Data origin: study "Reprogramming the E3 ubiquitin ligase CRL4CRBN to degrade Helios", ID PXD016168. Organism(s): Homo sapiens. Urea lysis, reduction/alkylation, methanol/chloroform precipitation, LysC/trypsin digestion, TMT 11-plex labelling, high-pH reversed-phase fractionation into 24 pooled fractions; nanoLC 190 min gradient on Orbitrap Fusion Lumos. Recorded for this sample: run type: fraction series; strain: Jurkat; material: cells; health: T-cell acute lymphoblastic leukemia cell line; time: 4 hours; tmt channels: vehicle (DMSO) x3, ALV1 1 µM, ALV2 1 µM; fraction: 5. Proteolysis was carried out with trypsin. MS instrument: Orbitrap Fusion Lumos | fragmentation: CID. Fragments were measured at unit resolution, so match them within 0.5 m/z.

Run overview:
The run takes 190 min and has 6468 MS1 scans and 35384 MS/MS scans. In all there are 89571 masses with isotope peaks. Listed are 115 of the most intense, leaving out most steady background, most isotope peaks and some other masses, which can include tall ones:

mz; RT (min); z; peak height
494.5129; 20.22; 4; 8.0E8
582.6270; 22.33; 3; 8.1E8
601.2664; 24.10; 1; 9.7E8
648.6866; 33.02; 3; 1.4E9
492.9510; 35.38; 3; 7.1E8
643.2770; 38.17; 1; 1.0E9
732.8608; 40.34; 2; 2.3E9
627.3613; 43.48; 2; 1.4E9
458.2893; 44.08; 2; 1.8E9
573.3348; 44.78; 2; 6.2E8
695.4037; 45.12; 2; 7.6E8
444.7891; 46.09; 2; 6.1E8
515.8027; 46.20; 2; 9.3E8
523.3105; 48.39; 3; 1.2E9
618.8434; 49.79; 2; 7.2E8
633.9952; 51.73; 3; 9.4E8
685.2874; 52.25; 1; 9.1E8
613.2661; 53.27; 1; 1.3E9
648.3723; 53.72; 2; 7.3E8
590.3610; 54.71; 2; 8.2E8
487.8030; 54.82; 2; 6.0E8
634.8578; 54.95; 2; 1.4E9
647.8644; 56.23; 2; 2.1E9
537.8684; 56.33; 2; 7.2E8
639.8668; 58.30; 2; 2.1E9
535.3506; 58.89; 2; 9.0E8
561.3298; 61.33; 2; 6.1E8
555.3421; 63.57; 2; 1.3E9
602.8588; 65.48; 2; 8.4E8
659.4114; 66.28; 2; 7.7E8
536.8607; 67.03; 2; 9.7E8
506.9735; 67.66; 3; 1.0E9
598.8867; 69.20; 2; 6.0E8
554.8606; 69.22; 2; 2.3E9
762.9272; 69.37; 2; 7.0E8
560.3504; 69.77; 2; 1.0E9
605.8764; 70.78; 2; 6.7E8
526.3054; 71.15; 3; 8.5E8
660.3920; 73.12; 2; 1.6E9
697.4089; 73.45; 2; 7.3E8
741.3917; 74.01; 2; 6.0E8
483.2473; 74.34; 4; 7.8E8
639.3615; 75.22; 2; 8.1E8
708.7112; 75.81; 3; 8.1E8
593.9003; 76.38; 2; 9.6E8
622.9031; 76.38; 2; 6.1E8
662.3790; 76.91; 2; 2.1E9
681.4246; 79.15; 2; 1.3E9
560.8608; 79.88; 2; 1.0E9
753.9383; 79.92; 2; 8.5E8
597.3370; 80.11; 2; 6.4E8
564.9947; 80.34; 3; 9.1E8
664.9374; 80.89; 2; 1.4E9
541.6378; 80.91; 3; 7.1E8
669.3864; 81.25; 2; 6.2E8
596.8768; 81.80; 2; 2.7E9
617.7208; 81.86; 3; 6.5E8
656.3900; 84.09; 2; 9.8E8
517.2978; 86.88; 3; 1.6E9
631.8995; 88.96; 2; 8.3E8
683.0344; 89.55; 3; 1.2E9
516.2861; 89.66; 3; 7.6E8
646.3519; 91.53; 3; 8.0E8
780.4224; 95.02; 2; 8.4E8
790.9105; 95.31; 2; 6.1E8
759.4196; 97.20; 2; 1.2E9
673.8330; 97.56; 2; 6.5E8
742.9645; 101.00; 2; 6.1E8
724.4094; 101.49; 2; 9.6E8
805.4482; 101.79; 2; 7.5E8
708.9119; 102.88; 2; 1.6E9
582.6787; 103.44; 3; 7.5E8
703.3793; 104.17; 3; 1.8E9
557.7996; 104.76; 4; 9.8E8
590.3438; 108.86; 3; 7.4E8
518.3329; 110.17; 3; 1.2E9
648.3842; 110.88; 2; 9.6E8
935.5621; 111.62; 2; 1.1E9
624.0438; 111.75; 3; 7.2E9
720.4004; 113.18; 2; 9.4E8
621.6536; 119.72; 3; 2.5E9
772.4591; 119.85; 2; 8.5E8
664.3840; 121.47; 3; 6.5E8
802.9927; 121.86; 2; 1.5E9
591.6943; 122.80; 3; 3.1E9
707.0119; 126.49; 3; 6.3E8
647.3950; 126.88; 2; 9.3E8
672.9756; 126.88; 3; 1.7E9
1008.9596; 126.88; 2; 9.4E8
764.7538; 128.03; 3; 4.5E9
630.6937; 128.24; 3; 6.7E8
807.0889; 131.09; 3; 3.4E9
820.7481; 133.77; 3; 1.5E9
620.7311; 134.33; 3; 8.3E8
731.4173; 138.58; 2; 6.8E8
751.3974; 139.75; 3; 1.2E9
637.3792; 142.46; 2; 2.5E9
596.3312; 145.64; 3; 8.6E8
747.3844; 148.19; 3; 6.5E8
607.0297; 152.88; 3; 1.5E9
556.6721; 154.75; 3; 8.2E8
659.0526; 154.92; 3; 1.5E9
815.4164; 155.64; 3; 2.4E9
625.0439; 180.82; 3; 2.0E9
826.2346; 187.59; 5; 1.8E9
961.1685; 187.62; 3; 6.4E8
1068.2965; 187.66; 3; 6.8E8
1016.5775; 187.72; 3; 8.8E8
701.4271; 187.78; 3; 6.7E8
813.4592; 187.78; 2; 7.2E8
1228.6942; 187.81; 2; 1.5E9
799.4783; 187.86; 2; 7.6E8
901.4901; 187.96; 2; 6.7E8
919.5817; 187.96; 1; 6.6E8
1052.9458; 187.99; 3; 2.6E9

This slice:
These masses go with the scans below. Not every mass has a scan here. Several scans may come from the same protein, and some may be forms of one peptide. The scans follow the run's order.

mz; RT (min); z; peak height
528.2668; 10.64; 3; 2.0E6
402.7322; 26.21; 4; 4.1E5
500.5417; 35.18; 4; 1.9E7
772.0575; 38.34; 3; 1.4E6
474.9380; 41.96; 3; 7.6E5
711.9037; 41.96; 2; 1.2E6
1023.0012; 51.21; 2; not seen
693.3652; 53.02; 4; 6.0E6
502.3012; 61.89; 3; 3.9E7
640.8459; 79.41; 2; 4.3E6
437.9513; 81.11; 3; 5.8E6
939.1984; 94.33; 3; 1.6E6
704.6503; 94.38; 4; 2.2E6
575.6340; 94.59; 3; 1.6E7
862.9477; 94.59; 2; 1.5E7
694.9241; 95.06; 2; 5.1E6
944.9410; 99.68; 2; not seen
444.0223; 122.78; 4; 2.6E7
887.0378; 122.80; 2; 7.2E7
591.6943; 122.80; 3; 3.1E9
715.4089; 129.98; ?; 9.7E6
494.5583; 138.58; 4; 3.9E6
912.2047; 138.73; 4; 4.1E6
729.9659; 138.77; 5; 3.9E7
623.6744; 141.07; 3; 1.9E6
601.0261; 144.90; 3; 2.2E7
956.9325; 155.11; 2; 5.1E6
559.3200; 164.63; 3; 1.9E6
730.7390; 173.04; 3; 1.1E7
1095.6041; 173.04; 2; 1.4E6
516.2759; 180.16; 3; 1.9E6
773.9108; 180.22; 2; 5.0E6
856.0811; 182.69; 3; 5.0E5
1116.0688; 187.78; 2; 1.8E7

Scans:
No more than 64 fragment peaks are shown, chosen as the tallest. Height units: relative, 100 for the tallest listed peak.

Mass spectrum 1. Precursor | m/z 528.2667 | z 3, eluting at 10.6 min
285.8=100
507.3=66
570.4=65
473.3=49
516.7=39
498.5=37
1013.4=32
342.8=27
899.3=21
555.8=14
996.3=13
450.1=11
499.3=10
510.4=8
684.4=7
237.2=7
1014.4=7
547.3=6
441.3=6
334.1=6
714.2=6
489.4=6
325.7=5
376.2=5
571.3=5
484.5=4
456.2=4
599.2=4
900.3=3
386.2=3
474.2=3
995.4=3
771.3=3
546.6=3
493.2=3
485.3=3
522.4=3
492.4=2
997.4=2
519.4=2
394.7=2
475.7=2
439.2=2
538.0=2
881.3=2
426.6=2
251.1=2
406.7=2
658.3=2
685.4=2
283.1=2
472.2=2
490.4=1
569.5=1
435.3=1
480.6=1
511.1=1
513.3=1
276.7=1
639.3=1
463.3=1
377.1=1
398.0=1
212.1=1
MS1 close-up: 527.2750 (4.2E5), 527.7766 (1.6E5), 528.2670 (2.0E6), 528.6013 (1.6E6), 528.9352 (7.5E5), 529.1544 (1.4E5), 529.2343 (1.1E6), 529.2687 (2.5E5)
Best candidate: HLSTC(cam)DGQNPPK(tmt)
Conf.: 0.99
Other possibilities: none in contention
Protein: NF-kappa-B-repressing factor (NKRF, O15226)
Peak identities: 376.2 is y1; 473.3 is y2; 237.2 is y2^2+; 570.4 is y3; 285.8 is y3^2+; 684.4 is y4; 342.8 is y4^2+; 439.2 is b4; 599.2 is b5; 714.2 is b6; 771.3 is b7; 386.2 is b7^2+; 899.3 is b8; 450.1 is b8^2+; 1013.4 is b9; 507.3 is b9^2+; 555.8 is b10^2+; 995.4 is b9-H2O; 996.3 is b9-NH3; 377.1 is y1 iso1; 474.2 is y2 iso1; 571.3 is y3 iso1; 685.4 is y4 iso1; 900.3 is b8 iso1; 997.4 is b9-NH3 iso1; 1014.4 is b9 iso1

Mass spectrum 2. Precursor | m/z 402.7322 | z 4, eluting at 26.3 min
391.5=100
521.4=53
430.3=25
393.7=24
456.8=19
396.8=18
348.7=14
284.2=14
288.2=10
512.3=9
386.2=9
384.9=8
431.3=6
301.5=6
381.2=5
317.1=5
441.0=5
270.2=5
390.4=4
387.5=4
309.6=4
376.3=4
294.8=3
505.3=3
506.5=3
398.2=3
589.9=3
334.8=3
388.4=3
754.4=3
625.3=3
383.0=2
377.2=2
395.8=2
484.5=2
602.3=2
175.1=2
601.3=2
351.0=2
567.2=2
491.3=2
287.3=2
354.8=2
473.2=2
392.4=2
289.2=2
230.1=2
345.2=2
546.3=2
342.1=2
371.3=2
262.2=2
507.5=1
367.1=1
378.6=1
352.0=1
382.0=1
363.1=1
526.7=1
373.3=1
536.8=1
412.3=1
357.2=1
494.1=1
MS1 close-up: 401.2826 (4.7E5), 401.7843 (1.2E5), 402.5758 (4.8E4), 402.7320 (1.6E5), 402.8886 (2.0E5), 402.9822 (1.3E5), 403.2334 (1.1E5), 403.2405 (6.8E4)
Best candidate: (tmt)-SIHEIPREELR
Conf.: 0.99
Other possibilities: none in contention
Protein: Nuclear receptor corepressor 2 (NCOR2, Q9Y618)
Peak identities: 175.1 is y1; 288.2 is y2; 456.8 is y7^2+; 521.4 is y8^2+; 589.9 is y9^2+; 393.7 is y9^3+; 317.1 is b1; 430.3 is b2; 284.2 is b3^2+; 348.7 is b4^2+; 270.2 is y2-H2O; 512.3 is y8-H2O^2+; 431.3 is b2 iso1

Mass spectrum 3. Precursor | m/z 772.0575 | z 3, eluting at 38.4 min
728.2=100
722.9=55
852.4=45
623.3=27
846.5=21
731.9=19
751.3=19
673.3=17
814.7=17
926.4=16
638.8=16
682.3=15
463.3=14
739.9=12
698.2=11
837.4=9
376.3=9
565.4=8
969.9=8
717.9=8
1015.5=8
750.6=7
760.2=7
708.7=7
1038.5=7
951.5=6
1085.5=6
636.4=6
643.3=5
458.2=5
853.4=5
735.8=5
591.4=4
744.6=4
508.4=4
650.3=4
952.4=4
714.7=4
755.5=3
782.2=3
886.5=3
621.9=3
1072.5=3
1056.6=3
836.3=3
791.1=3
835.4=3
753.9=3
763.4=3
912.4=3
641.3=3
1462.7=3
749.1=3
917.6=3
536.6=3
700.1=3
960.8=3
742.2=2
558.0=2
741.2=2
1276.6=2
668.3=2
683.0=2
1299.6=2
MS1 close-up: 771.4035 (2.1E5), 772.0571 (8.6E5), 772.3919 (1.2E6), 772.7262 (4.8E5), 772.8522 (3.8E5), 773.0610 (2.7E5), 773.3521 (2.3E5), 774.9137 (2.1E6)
Best candidate: (tmt)-GHVLSYEGGM(ox)SVTQC(cam)SK(tmt)
Conf.: 0.99
Other possibilities: none in contention
Protein: Nuclear receptor corepressor 2 (NCOR2, Q9Y618)
Peak identities: 376.3 is y1; 463.3 is y2; 623.3 is y3; 751.3 is y4; 852.4 is y5; 951.5 is y6; 1038.5 is y7; 621.9 is y9^2+; 1299.6 is y10; 650.3 is y10^2+; 636.4 is b4; 886.5 is b6; 1015.5 is b7; 508.4 is b7^2+; 1072.5 is b8; 565.4 is b9^2+; 1276.6 is b10; 638.8 is b10^2+; 682.3 is b11^2+; 1462.7 is b12; 731.9 is b12^2+; 846.5 is b14^2+; 926.4 is b15^2+; 969.9 is b16^2+; 835.4 is y5-NH3; 641.3 is y10-H2O^2+; 673.3 is b11-H2O^2+; 722.9 is b12-H2O^2+; 837.4 is b14-H2O^2+; 853.4 is y5 iso1; 952.4 is y6 iso1

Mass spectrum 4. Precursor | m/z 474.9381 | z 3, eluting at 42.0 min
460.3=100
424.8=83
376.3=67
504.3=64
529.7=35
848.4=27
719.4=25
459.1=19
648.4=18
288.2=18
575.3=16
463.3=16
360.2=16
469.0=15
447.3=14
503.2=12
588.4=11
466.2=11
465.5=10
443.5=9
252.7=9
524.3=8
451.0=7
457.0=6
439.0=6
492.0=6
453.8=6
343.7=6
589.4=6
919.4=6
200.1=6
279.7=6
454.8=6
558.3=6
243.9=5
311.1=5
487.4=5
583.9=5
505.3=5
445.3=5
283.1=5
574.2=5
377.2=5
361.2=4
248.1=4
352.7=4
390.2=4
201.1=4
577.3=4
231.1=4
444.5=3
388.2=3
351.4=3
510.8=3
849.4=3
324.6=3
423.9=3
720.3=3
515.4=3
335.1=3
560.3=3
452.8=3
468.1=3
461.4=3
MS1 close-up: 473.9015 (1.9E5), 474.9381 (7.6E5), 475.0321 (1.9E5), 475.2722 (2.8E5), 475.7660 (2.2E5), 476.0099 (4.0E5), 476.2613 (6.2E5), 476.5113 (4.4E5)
Best candidate: (tmt)-EAFAAEAQK(tmt)
Conf.: 0.99
Other possibilities: none in contention
Protein: Nuclear receptor corepressor 2 (NCOR2, Q9Y618)
Peak identities: 376.3 is y1; 504.3 is y2; 252.7 is y2^2+; 575.3 is y3; 288.2 is y3^2+; 352.7 is y4^2+; 388.2 is y5^2+; 423.9 is y6^2+; 577.3 is b3; 648.4 is b4; 719.4 is b5; 360.2 is b5^2+; 848.4 is b6; 424.8 is b6^2+; 919.4 is b7; 460.3 is b7^2+; 558.3 is y3-NH3; 469.0 is precursor-H2O^3+; 377.2 is y1 iso1; 505.3 is y2 iso1; 720.3 is b5 iso1; 849.4 is b6 iso1

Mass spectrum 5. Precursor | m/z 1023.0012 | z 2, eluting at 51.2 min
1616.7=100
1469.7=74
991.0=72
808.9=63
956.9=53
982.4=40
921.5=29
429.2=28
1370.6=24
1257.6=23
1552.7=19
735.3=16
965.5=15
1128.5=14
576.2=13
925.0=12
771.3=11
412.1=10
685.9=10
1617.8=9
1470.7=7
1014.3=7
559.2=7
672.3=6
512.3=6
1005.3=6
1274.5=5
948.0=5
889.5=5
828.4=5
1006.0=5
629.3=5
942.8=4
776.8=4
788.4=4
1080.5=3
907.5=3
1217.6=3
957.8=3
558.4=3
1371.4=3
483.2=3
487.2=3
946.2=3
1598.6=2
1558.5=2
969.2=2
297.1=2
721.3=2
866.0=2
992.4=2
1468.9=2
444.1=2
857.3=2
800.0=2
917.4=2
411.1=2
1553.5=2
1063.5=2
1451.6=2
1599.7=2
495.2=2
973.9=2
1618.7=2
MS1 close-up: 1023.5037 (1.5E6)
Best candidate: (tmt)-QEGQVGHYELVM(ox)PQAN
Conf.: 0.99
Other possibilities: none in contention
Protein: NF-kappa-B-repressing factor (NKRF, O15226)
Peak identities: 429.2 is y4; 576.2 is y5; 788.4 is y7; 917.4 is y8; 1080.5 is y9; 1217.6 is y10; 1274.5 is y11; 487.2 is b2; 672.3 is b4; 771.3 is b5; 828.4 is b6; 965.5 is b7; 1128.5 is b8; 1257.6 is b9; 1370.6 is b10; 685.9 is b10^2+; 1469.7 is b11; 735.3 is b11^2+; 1616.7 is b12; 808.9 is b12^2+; 921.5 is b14^2+; 956.9 is b15^2+; 411.1 is y4-H2O; 412.1 is y4-NH3; 559.2 is y5-NH3; 1063.5 is y9-NH3; 1451.6 is b11-H2O; 1598.6 is b12-H2O; 1371.4 is b10 iso1; 1470.7 is b11 iso1; 1617.8 is b12 iso1

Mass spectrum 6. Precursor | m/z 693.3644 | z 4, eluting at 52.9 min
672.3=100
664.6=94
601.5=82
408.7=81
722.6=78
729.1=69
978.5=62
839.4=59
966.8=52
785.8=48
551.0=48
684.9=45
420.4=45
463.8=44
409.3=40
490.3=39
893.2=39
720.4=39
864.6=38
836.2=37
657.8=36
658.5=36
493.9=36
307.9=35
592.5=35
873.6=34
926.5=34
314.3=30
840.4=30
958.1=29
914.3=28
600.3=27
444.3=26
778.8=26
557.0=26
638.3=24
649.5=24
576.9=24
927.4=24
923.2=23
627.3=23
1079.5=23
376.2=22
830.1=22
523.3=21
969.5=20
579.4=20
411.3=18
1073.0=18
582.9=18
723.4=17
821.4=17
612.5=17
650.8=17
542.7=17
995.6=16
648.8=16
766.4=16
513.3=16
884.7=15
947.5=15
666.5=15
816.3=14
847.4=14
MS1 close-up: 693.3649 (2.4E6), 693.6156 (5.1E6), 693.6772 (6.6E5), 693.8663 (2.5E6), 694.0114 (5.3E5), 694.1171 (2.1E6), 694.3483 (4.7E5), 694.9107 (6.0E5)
Best candidate: (tmt)-RLDSDAVNTIESQSVSPDHNK(tmt)
Conf.: 0.99
Other possibilities: none in contention
Protein: tRNA dimethylallyltransferase (TRIT1, Q9H3H1)
Peak identities: 376.2 is y1; 490.3 is y2; 627.3 is y3; 839.4 is y5; 420.4 is y5^2+; 926.5 is y6; 513.3 is y7^2+; 557.0 is y8^2+; 664.6 is y10^2+; 729.1 is y11^2+; 785.8 is y12^2+; 836.2 is y13^2+; 893.2 is y14^2+; 978.5 is y16^2+; 1079.5 is y18^2+; 307.9 is b3^2+; 816.3 is b5; 408.7 is b5^2+; 444.3 is b6^2+; 493.9 is b7^2+; 551.0 is b8^2+; 601.5 is b9^2+; 657.8 is b10^2+; 722.6 is b11^2+; 766.4 is b12^2+; 830.1 is b13^2+; 873.6 is b14^2+; 923.2 is b15^2+; 966.8 is b16^2+; 1073.0 is b18^2+; 648.8 is b10-H2O^2+; 840.4 is y5 iso1; 927.4 is y6 iso1

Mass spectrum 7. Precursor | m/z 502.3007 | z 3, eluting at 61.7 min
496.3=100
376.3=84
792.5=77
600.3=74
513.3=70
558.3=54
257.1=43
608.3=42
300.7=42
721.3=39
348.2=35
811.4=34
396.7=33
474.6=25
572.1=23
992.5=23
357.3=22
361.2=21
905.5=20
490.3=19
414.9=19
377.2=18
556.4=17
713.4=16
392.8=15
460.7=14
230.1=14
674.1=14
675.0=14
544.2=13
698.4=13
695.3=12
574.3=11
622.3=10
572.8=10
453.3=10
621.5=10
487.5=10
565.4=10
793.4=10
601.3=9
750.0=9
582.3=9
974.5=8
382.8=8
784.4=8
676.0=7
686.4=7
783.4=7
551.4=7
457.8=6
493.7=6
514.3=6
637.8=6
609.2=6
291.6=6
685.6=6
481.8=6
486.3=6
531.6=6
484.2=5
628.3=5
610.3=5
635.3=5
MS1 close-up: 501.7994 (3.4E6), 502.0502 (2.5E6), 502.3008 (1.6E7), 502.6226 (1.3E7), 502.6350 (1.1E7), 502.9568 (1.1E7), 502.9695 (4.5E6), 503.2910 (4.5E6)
Best candidate: (tmt)-GSSFIALSHK(tmt)
Conf.: 0.99
Other possibilities: none in contention
Protein: HAUS augmin-like complex subunit 5 (HAUS5, O94927)
Peak identities: 376.3 is y1; 513.3 is y2; 257.1 is y2^2+; 600.3 is y3; 300.7 is y3^2+; 713.4 is y4; 357.3 is y4^2+; 784.4 is y5; 392.8 is y5^2+; 608.3 is b4; 721.3 is b5; 361.2 is b5^2+; 792.5 is b6; 396.7 is b6^2+; 905.5 is b7; 453.3 is b7^2+; 992.5 is b8; 565.4 is b9^2+; 582.3 is y3-H2O; 974.5 is b8-H2O; 556.4 is b9-H2O^2+; 377.2 is y1 iso1; 514.3 is y2 iso1; 601.3 is y3 iso1; 609.2 is b4 iso1; 793.4 is b6 iso1

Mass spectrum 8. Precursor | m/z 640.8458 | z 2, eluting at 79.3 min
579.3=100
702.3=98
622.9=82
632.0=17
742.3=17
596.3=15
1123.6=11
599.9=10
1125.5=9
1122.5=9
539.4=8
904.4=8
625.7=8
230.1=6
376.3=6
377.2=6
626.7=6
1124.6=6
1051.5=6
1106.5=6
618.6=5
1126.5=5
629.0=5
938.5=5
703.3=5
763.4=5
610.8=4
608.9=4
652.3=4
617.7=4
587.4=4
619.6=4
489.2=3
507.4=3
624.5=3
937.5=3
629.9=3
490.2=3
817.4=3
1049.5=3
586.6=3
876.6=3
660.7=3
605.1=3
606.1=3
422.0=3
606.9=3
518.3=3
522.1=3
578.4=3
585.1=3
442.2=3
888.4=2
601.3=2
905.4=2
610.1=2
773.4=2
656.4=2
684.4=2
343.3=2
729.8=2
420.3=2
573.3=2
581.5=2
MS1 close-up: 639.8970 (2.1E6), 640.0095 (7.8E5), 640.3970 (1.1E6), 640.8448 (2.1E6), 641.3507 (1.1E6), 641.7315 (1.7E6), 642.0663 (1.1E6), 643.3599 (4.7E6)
Best candidate: (tmt)-FSDYPPLGR
Conf.: 0.99
Other possibilities: none in contention
Protein: Elongation factor 1-alpha 1 (EEF1A1, P68104) (or a close relative)
Peak identities: 442.2 is y4; 539.4 is y5; 702.3 is y6; 817.4 is y7; 904.4 is y8; 579.3 is b3; 742.3 is b4; 1049.5 is b7; 1106.5 is b8; 684.4 is y6-H2O; 632.0 is precursor-H2O^2+; 703.3 is y6 iso1; 905.4 is y8 iso1

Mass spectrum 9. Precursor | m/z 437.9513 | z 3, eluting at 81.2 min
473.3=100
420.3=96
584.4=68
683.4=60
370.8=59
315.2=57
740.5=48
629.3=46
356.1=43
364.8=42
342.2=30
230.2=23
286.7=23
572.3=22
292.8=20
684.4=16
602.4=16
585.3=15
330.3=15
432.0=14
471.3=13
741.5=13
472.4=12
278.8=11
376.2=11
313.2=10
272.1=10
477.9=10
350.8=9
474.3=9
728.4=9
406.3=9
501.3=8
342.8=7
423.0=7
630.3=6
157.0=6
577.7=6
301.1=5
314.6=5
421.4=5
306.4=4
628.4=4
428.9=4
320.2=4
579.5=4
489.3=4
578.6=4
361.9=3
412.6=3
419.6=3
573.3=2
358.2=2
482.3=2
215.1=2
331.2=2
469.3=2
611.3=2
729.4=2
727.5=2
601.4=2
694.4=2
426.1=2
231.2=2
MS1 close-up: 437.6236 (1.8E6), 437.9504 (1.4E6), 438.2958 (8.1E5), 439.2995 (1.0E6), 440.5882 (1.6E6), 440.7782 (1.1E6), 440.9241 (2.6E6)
Best candidate: (tmt)-QLIVGVN(-nh3)K(tmt)
Conf.: 0.75
Other possibilities: none in contention
Protein: Elongation factor 1-alpha 1 (EEF1A1, P68104) (or a close relative), if the peptide is right
Peak identities: 376.2 is y1; 473.3 is y2; 572.3 is y3; 286.7 is y3^2+; 629.3 is y4; 315.2 is y4^2+; 728.4 is y5; 364.8 is y5^2+; 477.9 is y7^2+; 471.3 is b2; 584.4 is b3; 683.4 is b4; 342.2 is b4^2+; 740.5 is b5; 370.8 is b5^2+; 420.3 is b6^2+; 330.3 is a1; 432.0 is precursor-H2O^3+; 474.3 is y2 iso1; 573.3 is y3 iso1; 585.3 is b3 iso1; 630.3 is y4 iso1; 684.4 is b4 iso1; 729.4 is y5 iso1; 741.5 is b5 iso1

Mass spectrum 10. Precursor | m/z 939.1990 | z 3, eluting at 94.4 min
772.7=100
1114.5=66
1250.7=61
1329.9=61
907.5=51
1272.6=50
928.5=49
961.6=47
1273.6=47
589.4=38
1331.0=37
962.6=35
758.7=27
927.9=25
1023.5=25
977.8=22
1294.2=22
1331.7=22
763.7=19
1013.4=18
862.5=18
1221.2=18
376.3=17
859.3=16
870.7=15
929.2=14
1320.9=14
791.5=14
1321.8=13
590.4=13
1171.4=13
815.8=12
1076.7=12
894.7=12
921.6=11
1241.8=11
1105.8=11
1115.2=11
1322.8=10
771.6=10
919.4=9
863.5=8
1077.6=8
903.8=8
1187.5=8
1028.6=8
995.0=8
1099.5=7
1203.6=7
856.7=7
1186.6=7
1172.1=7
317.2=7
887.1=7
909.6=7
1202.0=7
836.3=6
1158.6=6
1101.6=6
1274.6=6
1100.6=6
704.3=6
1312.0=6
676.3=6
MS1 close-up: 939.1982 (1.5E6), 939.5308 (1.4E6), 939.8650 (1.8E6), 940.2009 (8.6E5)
Best candidate: (tmt)-SPSNGVGSLASK(tmt)PVDVASDNVK(tmt)
Conf.: 0.99
Other possibilities: none in contention
Protein: Trimeric intracellular cation channel type B (TMEM38B, Q9NVV0)
Peak identities: 376.3 is y1; 589.4 is y3; 704.3 is y4; 791.5 is y5; 862.5 is y6; 961.6 is y7; 1076.7 is y8; 1272.6 is y10; 815.8 is y11^2+; 859.3 is y12^2+; 894.7 is y13^2+; 1023.5 is y16^2+; 1202.0 is y20^2+; 1250.7 is y21^2+; 317.2 is b1; 771.6 is b6; 1028.6 is b9; 1099.5 is b10; 1186.6 is b11; 870.7 is b14^2+; 928.5 is b15^2+; 977.8 is b16^2+; 1013.4 is b17^2+; 1114.5 is b19^2+; 1171.4 is b20^2+; 772.7 is b12^2+ or y19^3+; 590.4 is y3 iso1; 863.5 is y6 iso1; 962.6 is y7 iso1; 1077.6 is y8 iso1; 1100.6 is b10 iso1; 1273.6 is y10 iso1

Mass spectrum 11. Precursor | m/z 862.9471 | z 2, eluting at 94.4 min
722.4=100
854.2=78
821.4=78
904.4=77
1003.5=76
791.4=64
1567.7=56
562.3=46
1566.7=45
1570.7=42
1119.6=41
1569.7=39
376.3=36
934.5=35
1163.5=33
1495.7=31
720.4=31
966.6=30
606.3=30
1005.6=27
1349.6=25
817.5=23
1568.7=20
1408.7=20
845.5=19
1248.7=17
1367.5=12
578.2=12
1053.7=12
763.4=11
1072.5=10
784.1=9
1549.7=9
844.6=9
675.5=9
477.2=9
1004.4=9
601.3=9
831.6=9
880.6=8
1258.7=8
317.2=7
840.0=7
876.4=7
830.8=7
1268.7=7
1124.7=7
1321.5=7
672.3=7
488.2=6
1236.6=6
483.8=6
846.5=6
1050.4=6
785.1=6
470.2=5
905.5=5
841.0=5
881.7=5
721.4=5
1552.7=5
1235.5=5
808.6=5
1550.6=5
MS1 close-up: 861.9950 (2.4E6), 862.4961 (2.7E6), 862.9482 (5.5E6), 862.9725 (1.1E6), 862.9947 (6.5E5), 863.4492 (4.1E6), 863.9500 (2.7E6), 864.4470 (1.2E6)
Best candidate: (tmt)-SC(cam)ENAIVC(cam)WK(tmt)
Conf.: 0.99
Other possibilities: none in contention
Protein: Polycomb protein EED (EED, O75530)
Peak identities: 376.3 is y1; 562.3 is y2; 722.4 is y3; 821.4 is y4; 934.5 is y5; 1005.6 is y6; 1119.6 is y7; 1248.7 is y8; 1408.7 is y9; 317.2 is b1; 477.2 is b2; 606.3 is b3; 720.4 is b4; 791.4 is b5; 904.4 is b6; 1003.5 is b7; 1163.5 is b8; 1349.6 is b9; 578.2 is a3; 763.4 is a5; 876.4 is a6; 1321.5 is a9; 854.2 is precursor-H2O^2+; 721.4 is b4 iso1; 905.5 is b6 iso1; 1004.4 is b7 iso1

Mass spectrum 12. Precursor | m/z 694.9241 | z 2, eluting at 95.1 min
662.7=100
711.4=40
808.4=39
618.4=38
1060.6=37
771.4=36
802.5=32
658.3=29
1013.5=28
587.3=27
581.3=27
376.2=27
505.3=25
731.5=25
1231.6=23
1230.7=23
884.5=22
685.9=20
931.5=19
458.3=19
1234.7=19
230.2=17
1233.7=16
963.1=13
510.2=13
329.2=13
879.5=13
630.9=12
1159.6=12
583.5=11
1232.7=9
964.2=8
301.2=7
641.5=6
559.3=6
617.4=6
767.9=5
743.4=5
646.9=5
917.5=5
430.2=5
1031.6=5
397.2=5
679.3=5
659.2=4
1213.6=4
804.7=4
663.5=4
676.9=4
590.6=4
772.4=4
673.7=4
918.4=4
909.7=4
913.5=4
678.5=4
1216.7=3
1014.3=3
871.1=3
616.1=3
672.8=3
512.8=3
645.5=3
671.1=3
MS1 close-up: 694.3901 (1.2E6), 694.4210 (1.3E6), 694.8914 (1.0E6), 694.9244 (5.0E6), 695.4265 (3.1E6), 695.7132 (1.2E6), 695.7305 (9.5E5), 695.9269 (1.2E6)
Best candidate: (tmt)-VEEAILEK(tmt)
Conf.: 0.99
Other possibilities: none in contention
Protein: Coiled-coil domain-containing protein 127 (CCDC127, Q96BQ5)
Peak identities: 376.2 is y1; 505.3 is y2; 618.4 is y3; 731.5 is y4; 802.5 is y5; 931.5 is y6; 1060.6 is y7; 329.2 is b1; 458.3 is b2; 587.3 is b3; 658.3 is b4; 771.4 is b5; 884.5 is b6; 1013.5 is b7; 913.5 is y6-H2O; 301.2 is a1; 430.2 is a2; 559.3 is a3; 743.4 is a5; 685.9 is precursor-H2O^2+; 659.2 is b4 iso1; 772.4 is b5 iso1; 1014.3 is b7 iso1

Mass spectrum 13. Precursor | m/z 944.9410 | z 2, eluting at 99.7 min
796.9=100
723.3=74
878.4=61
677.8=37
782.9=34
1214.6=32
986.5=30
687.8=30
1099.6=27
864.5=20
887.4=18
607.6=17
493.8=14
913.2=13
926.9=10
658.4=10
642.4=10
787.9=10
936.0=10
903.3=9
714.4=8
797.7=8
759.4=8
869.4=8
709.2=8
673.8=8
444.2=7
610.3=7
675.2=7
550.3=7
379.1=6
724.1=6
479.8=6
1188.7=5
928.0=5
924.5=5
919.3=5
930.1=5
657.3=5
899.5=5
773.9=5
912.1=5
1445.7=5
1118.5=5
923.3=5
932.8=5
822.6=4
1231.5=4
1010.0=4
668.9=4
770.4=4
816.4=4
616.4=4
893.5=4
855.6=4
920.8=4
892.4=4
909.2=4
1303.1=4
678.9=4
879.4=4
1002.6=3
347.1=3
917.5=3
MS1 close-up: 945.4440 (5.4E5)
Best candidate: (tmt)-YQHTGAVLDC(cam)AFYD
Conf.: 0.99
Other possibilities: none in contention
Protein: Mitotic checkpoint protein BUB3 (BUB3, O43684)
Peak identities: 444.2 is y3; 675.2 is y5; 903.3 is y7; 1231.5 is y11; 658.4 is b3; 759.4 is b4; 816.4 is b5; 887.4 is b6; 986.5 is b7; 493.8 is b7^2+; 1099.6 is b8; 1214.6 is b9; 687.8 is b10^2+; 1445.7 is b11; 723.3 is b11^2+; 796.9 is b12^2+; 878.4 is b13^2+; 657.3 is y5-H2O; 869.4 is b6-H2O; 714.4 is b11-H2O^2+; 787.9 is b12-H2O^2+; 936.0 is precursor-H2O^2+

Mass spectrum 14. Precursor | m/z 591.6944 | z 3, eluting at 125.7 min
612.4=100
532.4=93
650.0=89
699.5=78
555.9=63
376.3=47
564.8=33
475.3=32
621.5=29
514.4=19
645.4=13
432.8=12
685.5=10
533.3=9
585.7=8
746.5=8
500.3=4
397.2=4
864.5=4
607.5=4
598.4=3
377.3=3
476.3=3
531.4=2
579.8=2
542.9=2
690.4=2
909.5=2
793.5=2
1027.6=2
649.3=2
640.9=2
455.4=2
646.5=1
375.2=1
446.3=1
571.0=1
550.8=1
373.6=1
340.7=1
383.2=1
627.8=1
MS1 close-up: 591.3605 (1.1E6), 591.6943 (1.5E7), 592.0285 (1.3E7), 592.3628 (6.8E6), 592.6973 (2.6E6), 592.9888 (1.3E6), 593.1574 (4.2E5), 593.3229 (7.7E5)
Best candidate: (tmt)-EHALLAYTLGVK(tmt)
Conf.: 0.99
Other possibilities: none in contention
Protein: Elongation factor 1-alpha 1 (EEF1A1, P68104) (or a close relative)
Peak identities: 376.3 is y1; 475.3 is y2; 532.4 is y3; 645.4 is y4; 746.5 is y5; 793.5 is b5; 397.2 is b5^2+; 864.5 is b6; 432.8 is b6^2+; 1027.6 is b7; 564.8 is b8^2+; 621.5 is b9^2+; 650.0 is b10^2+; 699.5 is b11^2+; 555.9 is b8-H2O^2+; 612.4 is b9-H2O^2+; 514.4 is b7^2+ or y3-H2O; 585.7 is precursor-H2O^3+; 377.3 is y1 iso1; 476.3 is y2 iso1; 533.3 is y3 iso1; 646.5 is y4 iso1

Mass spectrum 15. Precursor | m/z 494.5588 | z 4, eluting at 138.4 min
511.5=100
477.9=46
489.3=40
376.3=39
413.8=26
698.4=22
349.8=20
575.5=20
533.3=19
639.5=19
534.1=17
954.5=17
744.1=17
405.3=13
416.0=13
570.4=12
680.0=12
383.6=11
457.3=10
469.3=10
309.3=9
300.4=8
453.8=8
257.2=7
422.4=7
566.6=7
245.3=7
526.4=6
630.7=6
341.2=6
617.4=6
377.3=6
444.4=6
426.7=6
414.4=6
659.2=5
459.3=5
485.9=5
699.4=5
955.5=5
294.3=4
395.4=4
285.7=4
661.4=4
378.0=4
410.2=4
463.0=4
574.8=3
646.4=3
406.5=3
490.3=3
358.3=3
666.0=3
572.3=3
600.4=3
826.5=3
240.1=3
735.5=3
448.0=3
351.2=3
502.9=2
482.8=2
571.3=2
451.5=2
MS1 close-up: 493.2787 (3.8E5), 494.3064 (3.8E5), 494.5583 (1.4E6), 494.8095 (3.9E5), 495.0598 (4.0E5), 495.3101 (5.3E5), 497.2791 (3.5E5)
Best candidate: (tmt)-INLQQQPPPLQIK(tmt)
Conf.: 0.99
Other possibilities: none in contention
Protein: TOX high mobility group box family member 4 (TOX4, O94842)
Peak identities: 376.3 is y1; 489.3 is y2; 617.4 is y3; 309.3 is y3^2+; 463.0 is y6^2+; 511.5 is y7^2+; 575.5 is y8^2+; 639.5 is y9^2+; 457.3 is b2; 570.4 is b3; 698.4 is b4; 349.8 is b4^2+; 826.5 is b5; 413.8 is b5^2+; 954.5 is b6; 477.9 is b6^2+; 680.0 is b10^2+; 744.1 is b11^2+; 358.3 is y1-H2O; 600.4 is y3-NH3; 377.3 is y1 iso1; 490.3 is y2 iso1; 571.3 is b3 iso1; 699.4 is b4 iso1; 955.5 is b6 iso1

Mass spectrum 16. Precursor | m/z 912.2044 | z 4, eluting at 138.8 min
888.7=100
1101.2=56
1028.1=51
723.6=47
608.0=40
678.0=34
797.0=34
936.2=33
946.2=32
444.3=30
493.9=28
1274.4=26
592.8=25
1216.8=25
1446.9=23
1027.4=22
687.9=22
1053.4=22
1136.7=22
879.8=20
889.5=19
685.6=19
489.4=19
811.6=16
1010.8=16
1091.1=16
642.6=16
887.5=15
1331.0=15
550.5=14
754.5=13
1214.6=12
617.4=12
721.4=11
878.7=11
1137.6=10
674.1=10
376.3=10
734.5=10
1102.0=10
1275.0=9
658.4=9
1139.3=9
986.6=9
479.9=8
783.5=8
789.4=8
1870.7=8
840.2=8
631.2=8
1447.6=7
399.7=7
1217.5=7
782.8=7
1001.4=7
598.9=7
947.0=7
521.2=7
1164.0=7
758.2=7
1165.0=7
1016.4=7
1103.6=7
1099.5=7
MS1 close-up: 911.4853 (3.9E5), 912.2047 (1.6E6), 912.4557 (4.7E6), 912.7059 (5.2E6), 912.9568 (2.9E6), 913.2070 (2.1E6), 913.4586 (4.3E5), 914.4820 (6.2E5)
Compared with scan 13, the neutral mass is about 1756.92 Da heavier. Shared peaks include that scan's b7, b7^2+, b8, b9, b10^2+, b11^2+, b12^2+ and b13^2+.
Best candidate: (tmt)-YQHTGAVLDC(cam)AFYDPTHAWSGGLDHQLK(tmt)
Conf.: 0.99
Other possibilities: none in contention
Protein: Mitotic checkpoint protein BUB3 (BUB3, O43684)
Peak identities: 376.3 is y1; 489.4 is y2; 617.4 is y3; 754.5 is y4; 789.4 is y12^2+; 840.2 is y13^2+; 888.7 is y14^2+; 946.2 is y15^2+; 631.2 is y15^3+; 1027.4 is y16^2+; 1101.2 is y17^2+; 734.5 is y17^3+; 1136.7 is y18^2+; 758.2 is y18^3+; 1216.8 is y19^2+; 811.6 is y19^3+; 1274.4 is y20^2+; 1331.0 is y21^2+; 521.2 is b2; 658.4 is b3; 887.5 is b6; 444.3 is b6^2+; 986.6 is b7; 493.9 is b7^2+; 1099.5 is b8; 550.5 is b8^2+; 1214.6 is b9; 608.0 is b9^2+; 687.9 is b10^2+; 723.6 is b11^2+; 797.0 is b12^2+; 878.7 is b13^2+; 1870.7 is b14; 936.2 is b14^2+; 1103.6 is b17^2+; 1139.3 is b18^2+; 1446.9 is b24^2+; 1010.8 is b25^3+; 1053.4 is b26^3+; 1091.1 is b27^3+; 592.8 is y14^3+ or y9^2+; 685.6 is y10^2+ or y16^3+

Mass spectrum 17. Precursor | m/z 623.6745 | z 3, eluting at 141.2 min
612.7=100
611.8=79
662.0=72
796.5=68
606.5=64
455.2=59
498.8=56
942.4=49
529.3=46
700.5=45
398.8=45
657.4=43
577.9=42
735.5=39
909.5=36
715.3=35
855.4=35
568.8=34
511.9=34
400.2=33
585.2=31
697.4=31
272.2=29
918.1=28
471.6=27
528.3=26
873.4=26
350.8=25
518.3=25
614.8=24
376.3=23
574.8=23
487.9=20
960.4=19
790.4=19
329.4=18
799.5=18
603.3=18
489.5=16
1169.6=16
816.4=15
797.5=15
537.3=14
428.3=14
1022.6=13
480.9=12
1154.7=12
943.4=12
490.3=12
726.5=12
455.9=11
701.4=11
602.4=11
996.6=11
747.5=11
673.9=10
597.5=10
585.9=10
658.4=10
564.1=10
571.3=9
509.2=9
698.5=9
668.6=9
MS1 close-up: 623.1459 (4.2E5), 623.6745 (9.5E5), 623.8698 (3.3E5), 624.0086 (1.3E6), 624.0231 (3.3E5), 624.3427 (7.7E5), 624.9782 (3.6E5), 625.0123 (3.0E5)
Best candidate: (tmt)-QLPEVLSGTWEQPR
Conf.: 0.99
Other possibilities: none in contention
Protein: Small integral membrane protein 33 (SMIM33, A0A1B0GW64)
Peak identities: 272.2 is y2; 400.2 is y3; 529.3 is y4; 715.3 is y5; 816.4 is y6; 873.4 is y7; 960.4 is y8; 480.9 is y8^2+; 537.3 is y9^2+; 697.4 is b4; 796.5 is b5; 909.5 is b6; 996.6 is b7; 498.8 is b7^2+; 1154.7 is b9; 577.9 is b9^2+; 735.5 is b11^2+; 747.5 is y13-H2O^2+; 518.3 is b8-H2O^2+; 568.8 is b9-H2O^2+; 662.0 is b10-H2O^2+; 726.5 is b11-H2O^2+; 790.4 is b12-H2O^2+; 799.5 is b12^2+ or y6-NH3; 698.5 is b4 iso1; 797.5 is b5 iso1

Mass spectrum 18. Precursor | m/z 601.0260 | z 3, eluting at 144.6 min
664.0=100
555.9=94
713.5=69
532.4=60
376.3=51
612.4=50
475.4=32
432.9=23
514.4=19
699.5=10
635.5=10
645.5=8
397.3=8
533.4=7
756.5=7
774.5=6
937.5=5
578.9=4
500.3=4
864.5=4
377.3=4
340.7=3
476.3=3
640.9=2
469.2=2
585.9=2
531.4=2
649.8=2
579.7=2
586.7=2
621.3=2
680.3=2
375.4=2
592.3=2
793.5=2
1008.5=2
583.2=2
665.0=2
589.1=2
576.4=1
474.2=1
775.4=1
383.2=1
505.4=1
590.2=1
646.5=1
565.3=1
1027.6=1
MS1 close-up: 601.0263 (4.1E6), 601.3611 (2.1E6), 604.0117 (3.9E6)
Against scan 14, the neutral mass is about 27.99 Da heavier. Recurring here: that scan's b5^2+, b6, b6^2+, b7, y1, y2, y3 and y4. Moved by the same mass, divided by the ion's charge: that scan's b8^2+ to 578.9, b9^2+ to 635.5, b10^2+ to 664.0, b11^2+ to 713.5, y5 to 774.5.
Best candidate: (tmt)-EHALLAYT(fo)LGVK(tmt)
Conf.: 0.90
Other possibilities: none in contention
Protein: Elongation factor 1-alpha 1 (EEF1A1, P68104) (or a close relative)
Peak identities: 376.3 is y1; 475.4 is y2; 532.4 is y3; 645.5 is y4; 774.5 is y5; 937.5 is y6; 469.2 is y6^2+; 340.7 is b4^2+; 397.3 is b5^2+; 864.5 is b6; 432.9 is b6^2+; 1027.6 is b7; 578.9 is b8^2+; 635.5 is b9^2+; 664.0 is b10^2+; 713.5 is b11^2+; 756.5 is y5-H2O; 514.4 is b7^2+ or y3-H2O; 377.3 is y1 iso1; 476.3 is y2 iso1; 533.4 is y3 iso1; 646.5 is y4 iso1

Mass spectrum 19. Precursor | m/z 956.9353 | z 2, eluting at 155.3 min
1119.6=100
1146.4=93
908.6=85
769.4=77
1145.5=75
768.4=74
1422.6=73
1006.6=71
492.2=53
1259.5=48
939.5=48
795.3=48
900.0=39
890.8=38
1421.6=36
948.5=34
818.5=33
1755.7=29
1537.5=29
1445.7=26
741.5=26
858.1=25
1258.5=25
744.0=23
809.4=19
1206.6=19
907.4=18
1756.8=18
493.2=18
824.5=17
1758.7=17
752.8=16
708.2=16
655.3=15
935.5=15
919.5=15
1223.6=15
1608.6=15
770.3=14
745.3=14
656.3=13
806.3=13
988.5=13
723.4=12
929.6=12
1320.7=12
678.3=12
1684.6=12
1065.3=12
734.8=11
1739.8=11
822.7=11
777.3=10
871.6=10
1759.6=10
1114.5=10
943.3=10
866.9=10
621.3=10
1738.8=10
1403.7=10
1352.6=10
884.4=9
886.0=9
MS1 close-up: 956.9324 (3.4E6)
Best candidate: (tmt)-FDYSQC(cam)DIWYMR
Conf.: 0.90
Other possibilities: none in contention
Protein: Polycomb protein EED (EED, O75530)
Peak identities: 768.4 is y5; 1421.6 is y10; 492.2 is b2; 1145.5 is b7; 1738.8 is b11; 655.3 is b3 or y4; 1258.5 is y9 or b8; 493.2 is b2 iso1; 1739.8 is b11 iso1

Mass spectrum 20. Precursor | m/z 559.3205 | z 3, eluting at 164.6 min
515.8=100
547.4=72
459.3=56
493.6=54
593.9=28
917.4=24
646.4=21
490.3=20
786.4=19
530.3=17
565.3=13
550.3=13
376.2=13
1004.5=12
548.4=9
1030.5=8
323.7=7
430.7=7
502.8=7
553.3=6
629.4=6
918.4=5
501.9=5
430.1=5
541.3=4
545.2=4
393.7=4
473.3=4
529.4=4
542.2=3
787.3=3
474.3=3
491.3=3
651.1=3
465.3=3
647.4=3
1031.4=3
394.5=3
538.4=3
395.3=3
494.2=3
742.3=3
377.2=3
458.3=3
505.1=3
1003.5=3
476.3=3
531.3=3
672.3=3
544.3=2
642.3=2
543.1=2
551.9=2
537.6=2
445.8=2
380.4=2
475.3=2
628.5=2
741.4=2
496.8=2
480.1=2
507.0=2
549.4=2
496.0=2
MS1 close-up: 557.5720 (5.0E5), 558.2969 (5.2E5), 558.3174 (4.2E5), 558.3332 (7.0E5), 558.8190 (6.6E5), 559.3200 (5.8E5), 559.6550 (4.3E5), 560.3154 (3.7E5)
Best candidate: (tmt)-N(deam)DIVNMLVGNK(tmt)
Conf.: 0.95
Other possibilities: none in contention
Protein: Ras-related protein Rab-18 (RAB18, Q9NP72)
Peak identities: 376.2 is y1; 490.3 is y2; 547.4 is y3; 646.4 is y4; 380.4 is y5^2+; 445.8 is y6^2+; 1004.5 is y7; 502.8 is y7^2+; 672.3 is b4; 786.4 is b5; 393.7 is b5^2+; 917.4 is b6; 459.3 is b6^2+; 1030.5 is b7; 515.8 is b7^2+; 565.3 is b8^2+; 593.9 is b9^2+; 473.3 is y2-NH3; 530.3 is y3-NH3; 629.4 is y4-NH3; 377.2 is y1 iso1; 491.3 is y2 iso1; 531.3 is y3-NH3 iso1; 548.4 is y3 iso1; 647.4 is y4 iso1; 787.3 is b5 iso1; 918.4 is b6 iso1; 1031.4 is b7 iso1

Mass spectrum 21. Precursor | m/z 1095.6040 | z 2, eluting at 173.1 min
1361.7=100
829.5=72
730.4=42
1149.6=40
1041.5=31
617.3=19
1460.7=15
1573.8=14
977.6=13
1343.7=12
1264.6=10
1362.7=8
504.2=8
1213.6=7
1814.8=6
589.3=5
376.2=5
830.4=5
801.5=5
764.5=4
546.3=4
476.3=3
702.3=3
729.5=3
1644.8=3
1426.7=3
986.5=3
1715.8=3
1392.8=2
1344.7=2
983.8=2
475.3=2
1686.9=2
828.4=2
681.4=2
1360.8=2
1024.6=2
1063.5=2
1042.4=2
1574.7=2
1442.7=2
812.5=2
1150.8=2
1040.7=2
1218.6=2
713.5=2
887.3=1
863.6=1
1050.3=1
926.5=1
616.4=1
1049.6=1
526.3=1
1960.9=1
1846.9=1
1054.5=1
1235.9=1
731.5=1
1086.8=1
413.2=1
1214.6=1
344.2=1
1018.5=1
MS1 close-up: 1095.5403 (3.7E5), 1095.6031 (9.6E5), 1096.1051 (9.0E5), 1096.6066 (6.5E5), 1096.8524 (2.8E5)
Best candidate: (tmt)-NC(cam)IIVPN(deam)GDNVFAAVK(tmt)
Conf.: 0.99
Other possibilities: none in contention
Protein: Histone PARylation factor 1 (HPF1, Q9NWY4) (or a close relative)
Peak identities: 376.2 is y1; 475.3 is y2; 546.3 is y3; 764.5 is y5; 977.6 is y7; 1149.6 is y9; 1264.6 is y10; 1361.7 is y11; 1460.7 is y12; 1686.9 is y14; 344.2 is b1; 504.2 is b2; 730.4 is b4; 829.5 is b5; 926.5 is b6; 1041.5 is b7; 1213.6 is b9; 1426.7 is b11; 1644.8 is b13; 1715.8 is b14; 1814.8 is b15; 1343.7 is y11-H2O; 1442.7 is y12-H2O; 812.5 is b5-NH3; 476.3 is a2; 589.3 is a3; 702.3 is a4; 801.5 is a5; 617.3 is b3 or y4; 1573.8 is b12 or y13; 731.5 is b4 iso1; 830.4 is b5 iso1; 1042.4 is b7 iso1; 1150.8 is y9 iso1; 1214.6 is b9 iso1; 1362.7 is y11 iso1

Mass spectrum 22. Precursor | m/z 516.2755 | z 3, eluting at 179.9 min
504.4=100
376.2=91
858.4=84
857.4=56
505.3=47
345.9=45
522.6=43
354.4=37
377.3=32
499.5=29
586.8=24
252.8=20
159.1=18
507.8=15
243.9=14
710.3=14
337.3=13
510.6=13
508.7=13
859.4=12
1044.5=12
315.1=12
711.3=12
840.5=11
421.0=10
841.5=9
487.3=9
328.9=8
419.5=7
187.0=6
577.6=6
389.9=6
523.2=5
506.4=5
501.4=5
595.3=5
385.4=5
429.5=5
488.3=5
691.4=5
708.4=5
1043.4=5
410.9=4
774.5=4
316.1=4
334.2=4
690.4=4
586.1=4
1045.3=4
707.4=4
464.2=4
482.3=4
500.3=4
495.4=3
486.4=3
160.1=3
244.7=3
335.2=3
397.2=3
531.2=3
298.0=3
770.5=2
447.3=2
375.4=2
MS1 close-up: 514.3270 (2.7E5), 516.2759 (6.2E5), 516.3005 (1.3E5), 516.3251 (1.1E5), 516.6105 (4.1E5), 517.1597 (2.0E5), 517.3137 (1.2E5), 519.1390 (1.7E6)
Best candidate: (tmt)-FSMDFWQK(tmt)
Conf.: 0.99
Other possibilities: none in contention
Protein: Polycomb protein EED (EED, O75530)
Peak identities: 376.2 is y1; 504.4 is y2; 252.8 is y2^2+; 690.4 is y3; 345.9 is y3^2+; 419.5 is y4^2+; 464.2 is b2; 595.3 is b3; 710.3 is b4; 857.4 is b5; 1043.4 is b6; 522.6 is b6^2+; 486.4 is y2-H2O; 487.3 is y2-NH3; 510.6 is precursor-H2O^3+; 159.1 is W immonium

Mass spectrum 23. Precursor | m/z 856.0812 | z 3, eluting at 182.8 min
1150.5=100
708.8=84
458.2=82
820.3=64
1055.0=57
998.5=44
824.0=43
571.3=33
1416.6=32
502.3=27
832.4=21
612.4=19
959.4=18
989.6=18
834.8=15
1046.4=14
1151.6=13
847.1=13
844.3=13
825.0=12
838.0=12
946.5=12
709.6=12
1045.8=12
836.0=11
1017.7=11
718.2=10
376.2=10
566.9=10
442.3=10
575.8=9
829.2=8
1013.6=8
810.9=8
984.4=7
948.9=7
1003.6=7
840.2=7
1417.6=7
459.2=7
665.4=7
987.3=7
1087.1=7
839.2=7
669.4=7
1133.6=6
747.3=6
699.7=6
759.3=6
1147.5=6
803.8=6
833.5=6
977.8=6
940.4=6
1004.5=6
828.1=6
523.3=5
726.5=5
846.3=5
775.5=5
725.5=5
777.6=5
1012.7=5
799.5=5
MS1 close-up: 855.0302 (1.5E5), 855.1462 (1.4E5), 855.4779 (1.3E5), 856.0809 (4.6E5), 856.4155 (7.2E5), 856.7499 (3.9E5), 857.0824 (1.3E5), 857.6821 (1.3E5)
Best candidate: (tmt)-IVGIGYNGM(ox)PN(deam)GC(cam)SDDVLPWR
Conf.: 0.85
Other possibilities: none in contention
Protein: Deoxycytidylate deaminase (DCTD, P32321)
Peak identities: 458.2 is y3; 571.3 is y4; 987.3 is y8; 1147.5 is y9; 1416.6 is y12; 708.8 is y12^2+; 810.9 is y14^2+; 977.8 is y17^2+; 442.3 is b2; 612.4 is b4; 669.4 is b5; 832.4 is b6; 946.5 is b7; 1003.6 is b8; 502.3 is b8^2+; 1150.5 is b9; 575.8 is b9^2+; 948.9 is b16^2+; 998.5 is b17^2+; 1055.0 is b18^2+; 699.7 is y12-H2O^2+; 1133.6 is b9-NH3; 989.6 is b17-H2O^2+; 1046.4 is b18-H2O^2+ or b18-NH3^2+; 459.2 is y3 iso1; 833.5 is b6 iso1; 1004.5 is b8 iso1; 1151.6 is b9 iso1; 1417.6 is y12 iso1

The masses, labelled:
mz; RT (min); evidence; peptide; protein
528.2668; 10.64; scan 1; HLSTC(cam)DGQNPPK(tmt); NKRF
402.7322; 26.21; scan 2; (tmt)-SIHEIPREELR; NCOR2
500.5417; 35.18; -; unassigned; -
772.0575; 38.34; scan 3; (tmt)-GHVLSYEGGM(ox)SVTQC(cam)SK(tmt); NCOR2
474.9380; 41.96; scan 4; (tmt)-EAFAAEAQK(tmt); NCOR2
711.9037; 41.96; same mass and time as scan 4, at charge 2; (tmt)-EAFAAEAQK(tmt); NCOR2
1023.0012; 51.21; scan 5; (tmt)-QEGQVGHYELVM(ox)PQAN; NKRF
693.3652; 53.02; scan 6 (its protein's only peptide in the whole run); (tmt)-RLDSDAVNTIESQSVSPDHNK(tmt); TRIT1 (rests on one peptide)
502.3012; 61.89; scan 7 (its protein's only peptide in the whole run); (tmt)-GSSFIALSHK(tmt); HAUS5 (rests on one peptide)
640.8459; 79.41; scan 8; (tmt)-FSDYPPLGR; EEF1A1 (or a close relative)
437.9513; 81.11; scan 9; (tmt)-QLIVGVN(-nh3)K(tmt) (uncertain); EEF1A1 (or a close relative), if the peptide is right
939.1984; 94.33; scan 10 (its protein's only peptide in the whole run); (tmt)-SPSNGVGSLASK(tmt)PVDVASDNVK(tmt); TMEM38B (rests on one peptide)
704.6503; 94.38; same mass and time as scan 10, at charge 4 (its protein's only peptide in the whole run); (tmt)-SPSNGVGSLASK(tmt)PVDVASDNVK(tmt); TMEM38B (rests on one peptide)
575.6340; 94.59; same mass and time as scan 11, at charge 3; (tmt)-SC(cam)ENAIVC(cam)WK(tmt); EED
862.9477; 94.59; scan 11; (tmt)-SC(cam)ENAIVC(cam)WK(tmt); EED
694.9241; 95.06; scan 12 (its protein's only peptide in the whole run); (tmt)-VEEAILEK(tmt); CCDC127 (rests on one peptide)
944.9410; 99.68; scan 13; (tmt)-YQHTGAVLDC(cam)AFYD; BUB3
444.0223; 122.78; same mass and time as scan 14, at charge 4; (tmt)-EHALLAYTLGVK(tmt); EEF1A1 (or a close relative)
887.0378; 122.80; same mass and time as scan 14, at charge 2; (tmt)-EHALLAYTLGVK(tmt); EEF1A1 (or a close relative)
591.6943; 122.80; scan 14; (tmt)-EHALLAYTLGVK(tmt); EEF1A1 (or a close relative)
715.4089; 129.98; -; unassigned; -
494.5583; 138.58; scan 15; (tmt)-INLQQQPPPLQIK(tmt); TOX4
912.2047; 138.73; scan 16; (tmt)-YQHTGAVLDC(cam)AFYDPTHAWSGGLDHQLK(tmt); BUB3
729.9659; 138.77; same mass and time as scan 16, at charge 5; (tmt)-YQHTGAVLDC(cam)AFYDPTHAWSGGLDHQLK(tmt); BUB3
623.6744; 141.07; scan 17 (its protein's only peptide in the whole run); (tmt)-QLPEVLSGTWEQPR; SMIM33 (rests on one peptide)
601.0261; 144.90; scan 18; (tmt)-EHALLAYT(fo)LGVK(tmt); EEF1A1 (or a close relative)
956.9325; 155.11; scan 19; (tmt)-FDYSQC(cam)DIWYMR; EED
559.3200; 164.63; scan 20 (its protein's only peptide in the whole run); (tmt)-N(deam)DIVNMLVGNK(tmt); RAB18 (rests on one peptide)
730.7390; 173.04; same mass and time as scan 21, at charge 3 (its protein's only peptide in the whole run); (tmt)-NC(cam)IIVPN(deam)GDNVFAAVK(tmt); HPF1 (or a close relative) (rests on one peptide)
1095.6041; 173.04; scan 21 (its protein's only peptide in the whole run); (tmt)-NC(cam)IIVPN(deam)GDNVFAAVK(tmt); HPF1 (or a close relative) (rests on one peptide)
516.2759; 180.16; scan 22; (tmt)-FSMDFWQK(tmt); EED
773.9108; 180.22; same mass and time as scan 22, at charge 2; (tmt)-FSMDFWQK(tmt); EED
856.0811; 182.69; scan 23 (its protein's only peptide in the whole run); (tmt)-IVGIGYNGM(ox)PN(deam)GC(cam)SDDVLPWR; DCTD (rests on one peptide)
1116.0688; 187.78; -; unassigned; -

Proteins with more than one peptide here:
- Scans 1 and 5: 2 peptides of NF-kappa-B-repressing factor (NKRF, O15226). These scans cover residues 33-44 and 675-690 of its 690 residues.
- Scans 2, 3 and 4: 3 peptides of Nuclear receptor corepressor 2 (NCOR2, Q9Y618). These scans cover residues 1033-1041, 1275-1291 and 1424-1434 of its 2514 residues.
- Scans 8, 14 and 18: 2 peptides of Elongation factor 1-alpha 1 (EEF1A1, P68104). These scans cover residues 135-146 and 415-423 of its 462 residues. Each could also come from a close relative. Scan 9 may belong here too.
- Scans 11, 19 and 22: 3 peptides of Polycomb protein EED (EED, O75530). These scans cover residues 323-332 and 356-375 of its 441 residues.
- Scans 13 and 16: 2 peptides of Mitotic checkpoint protein BUB3 (BUB3, O43684). These scans cover residues 53-80 of its 328 residues.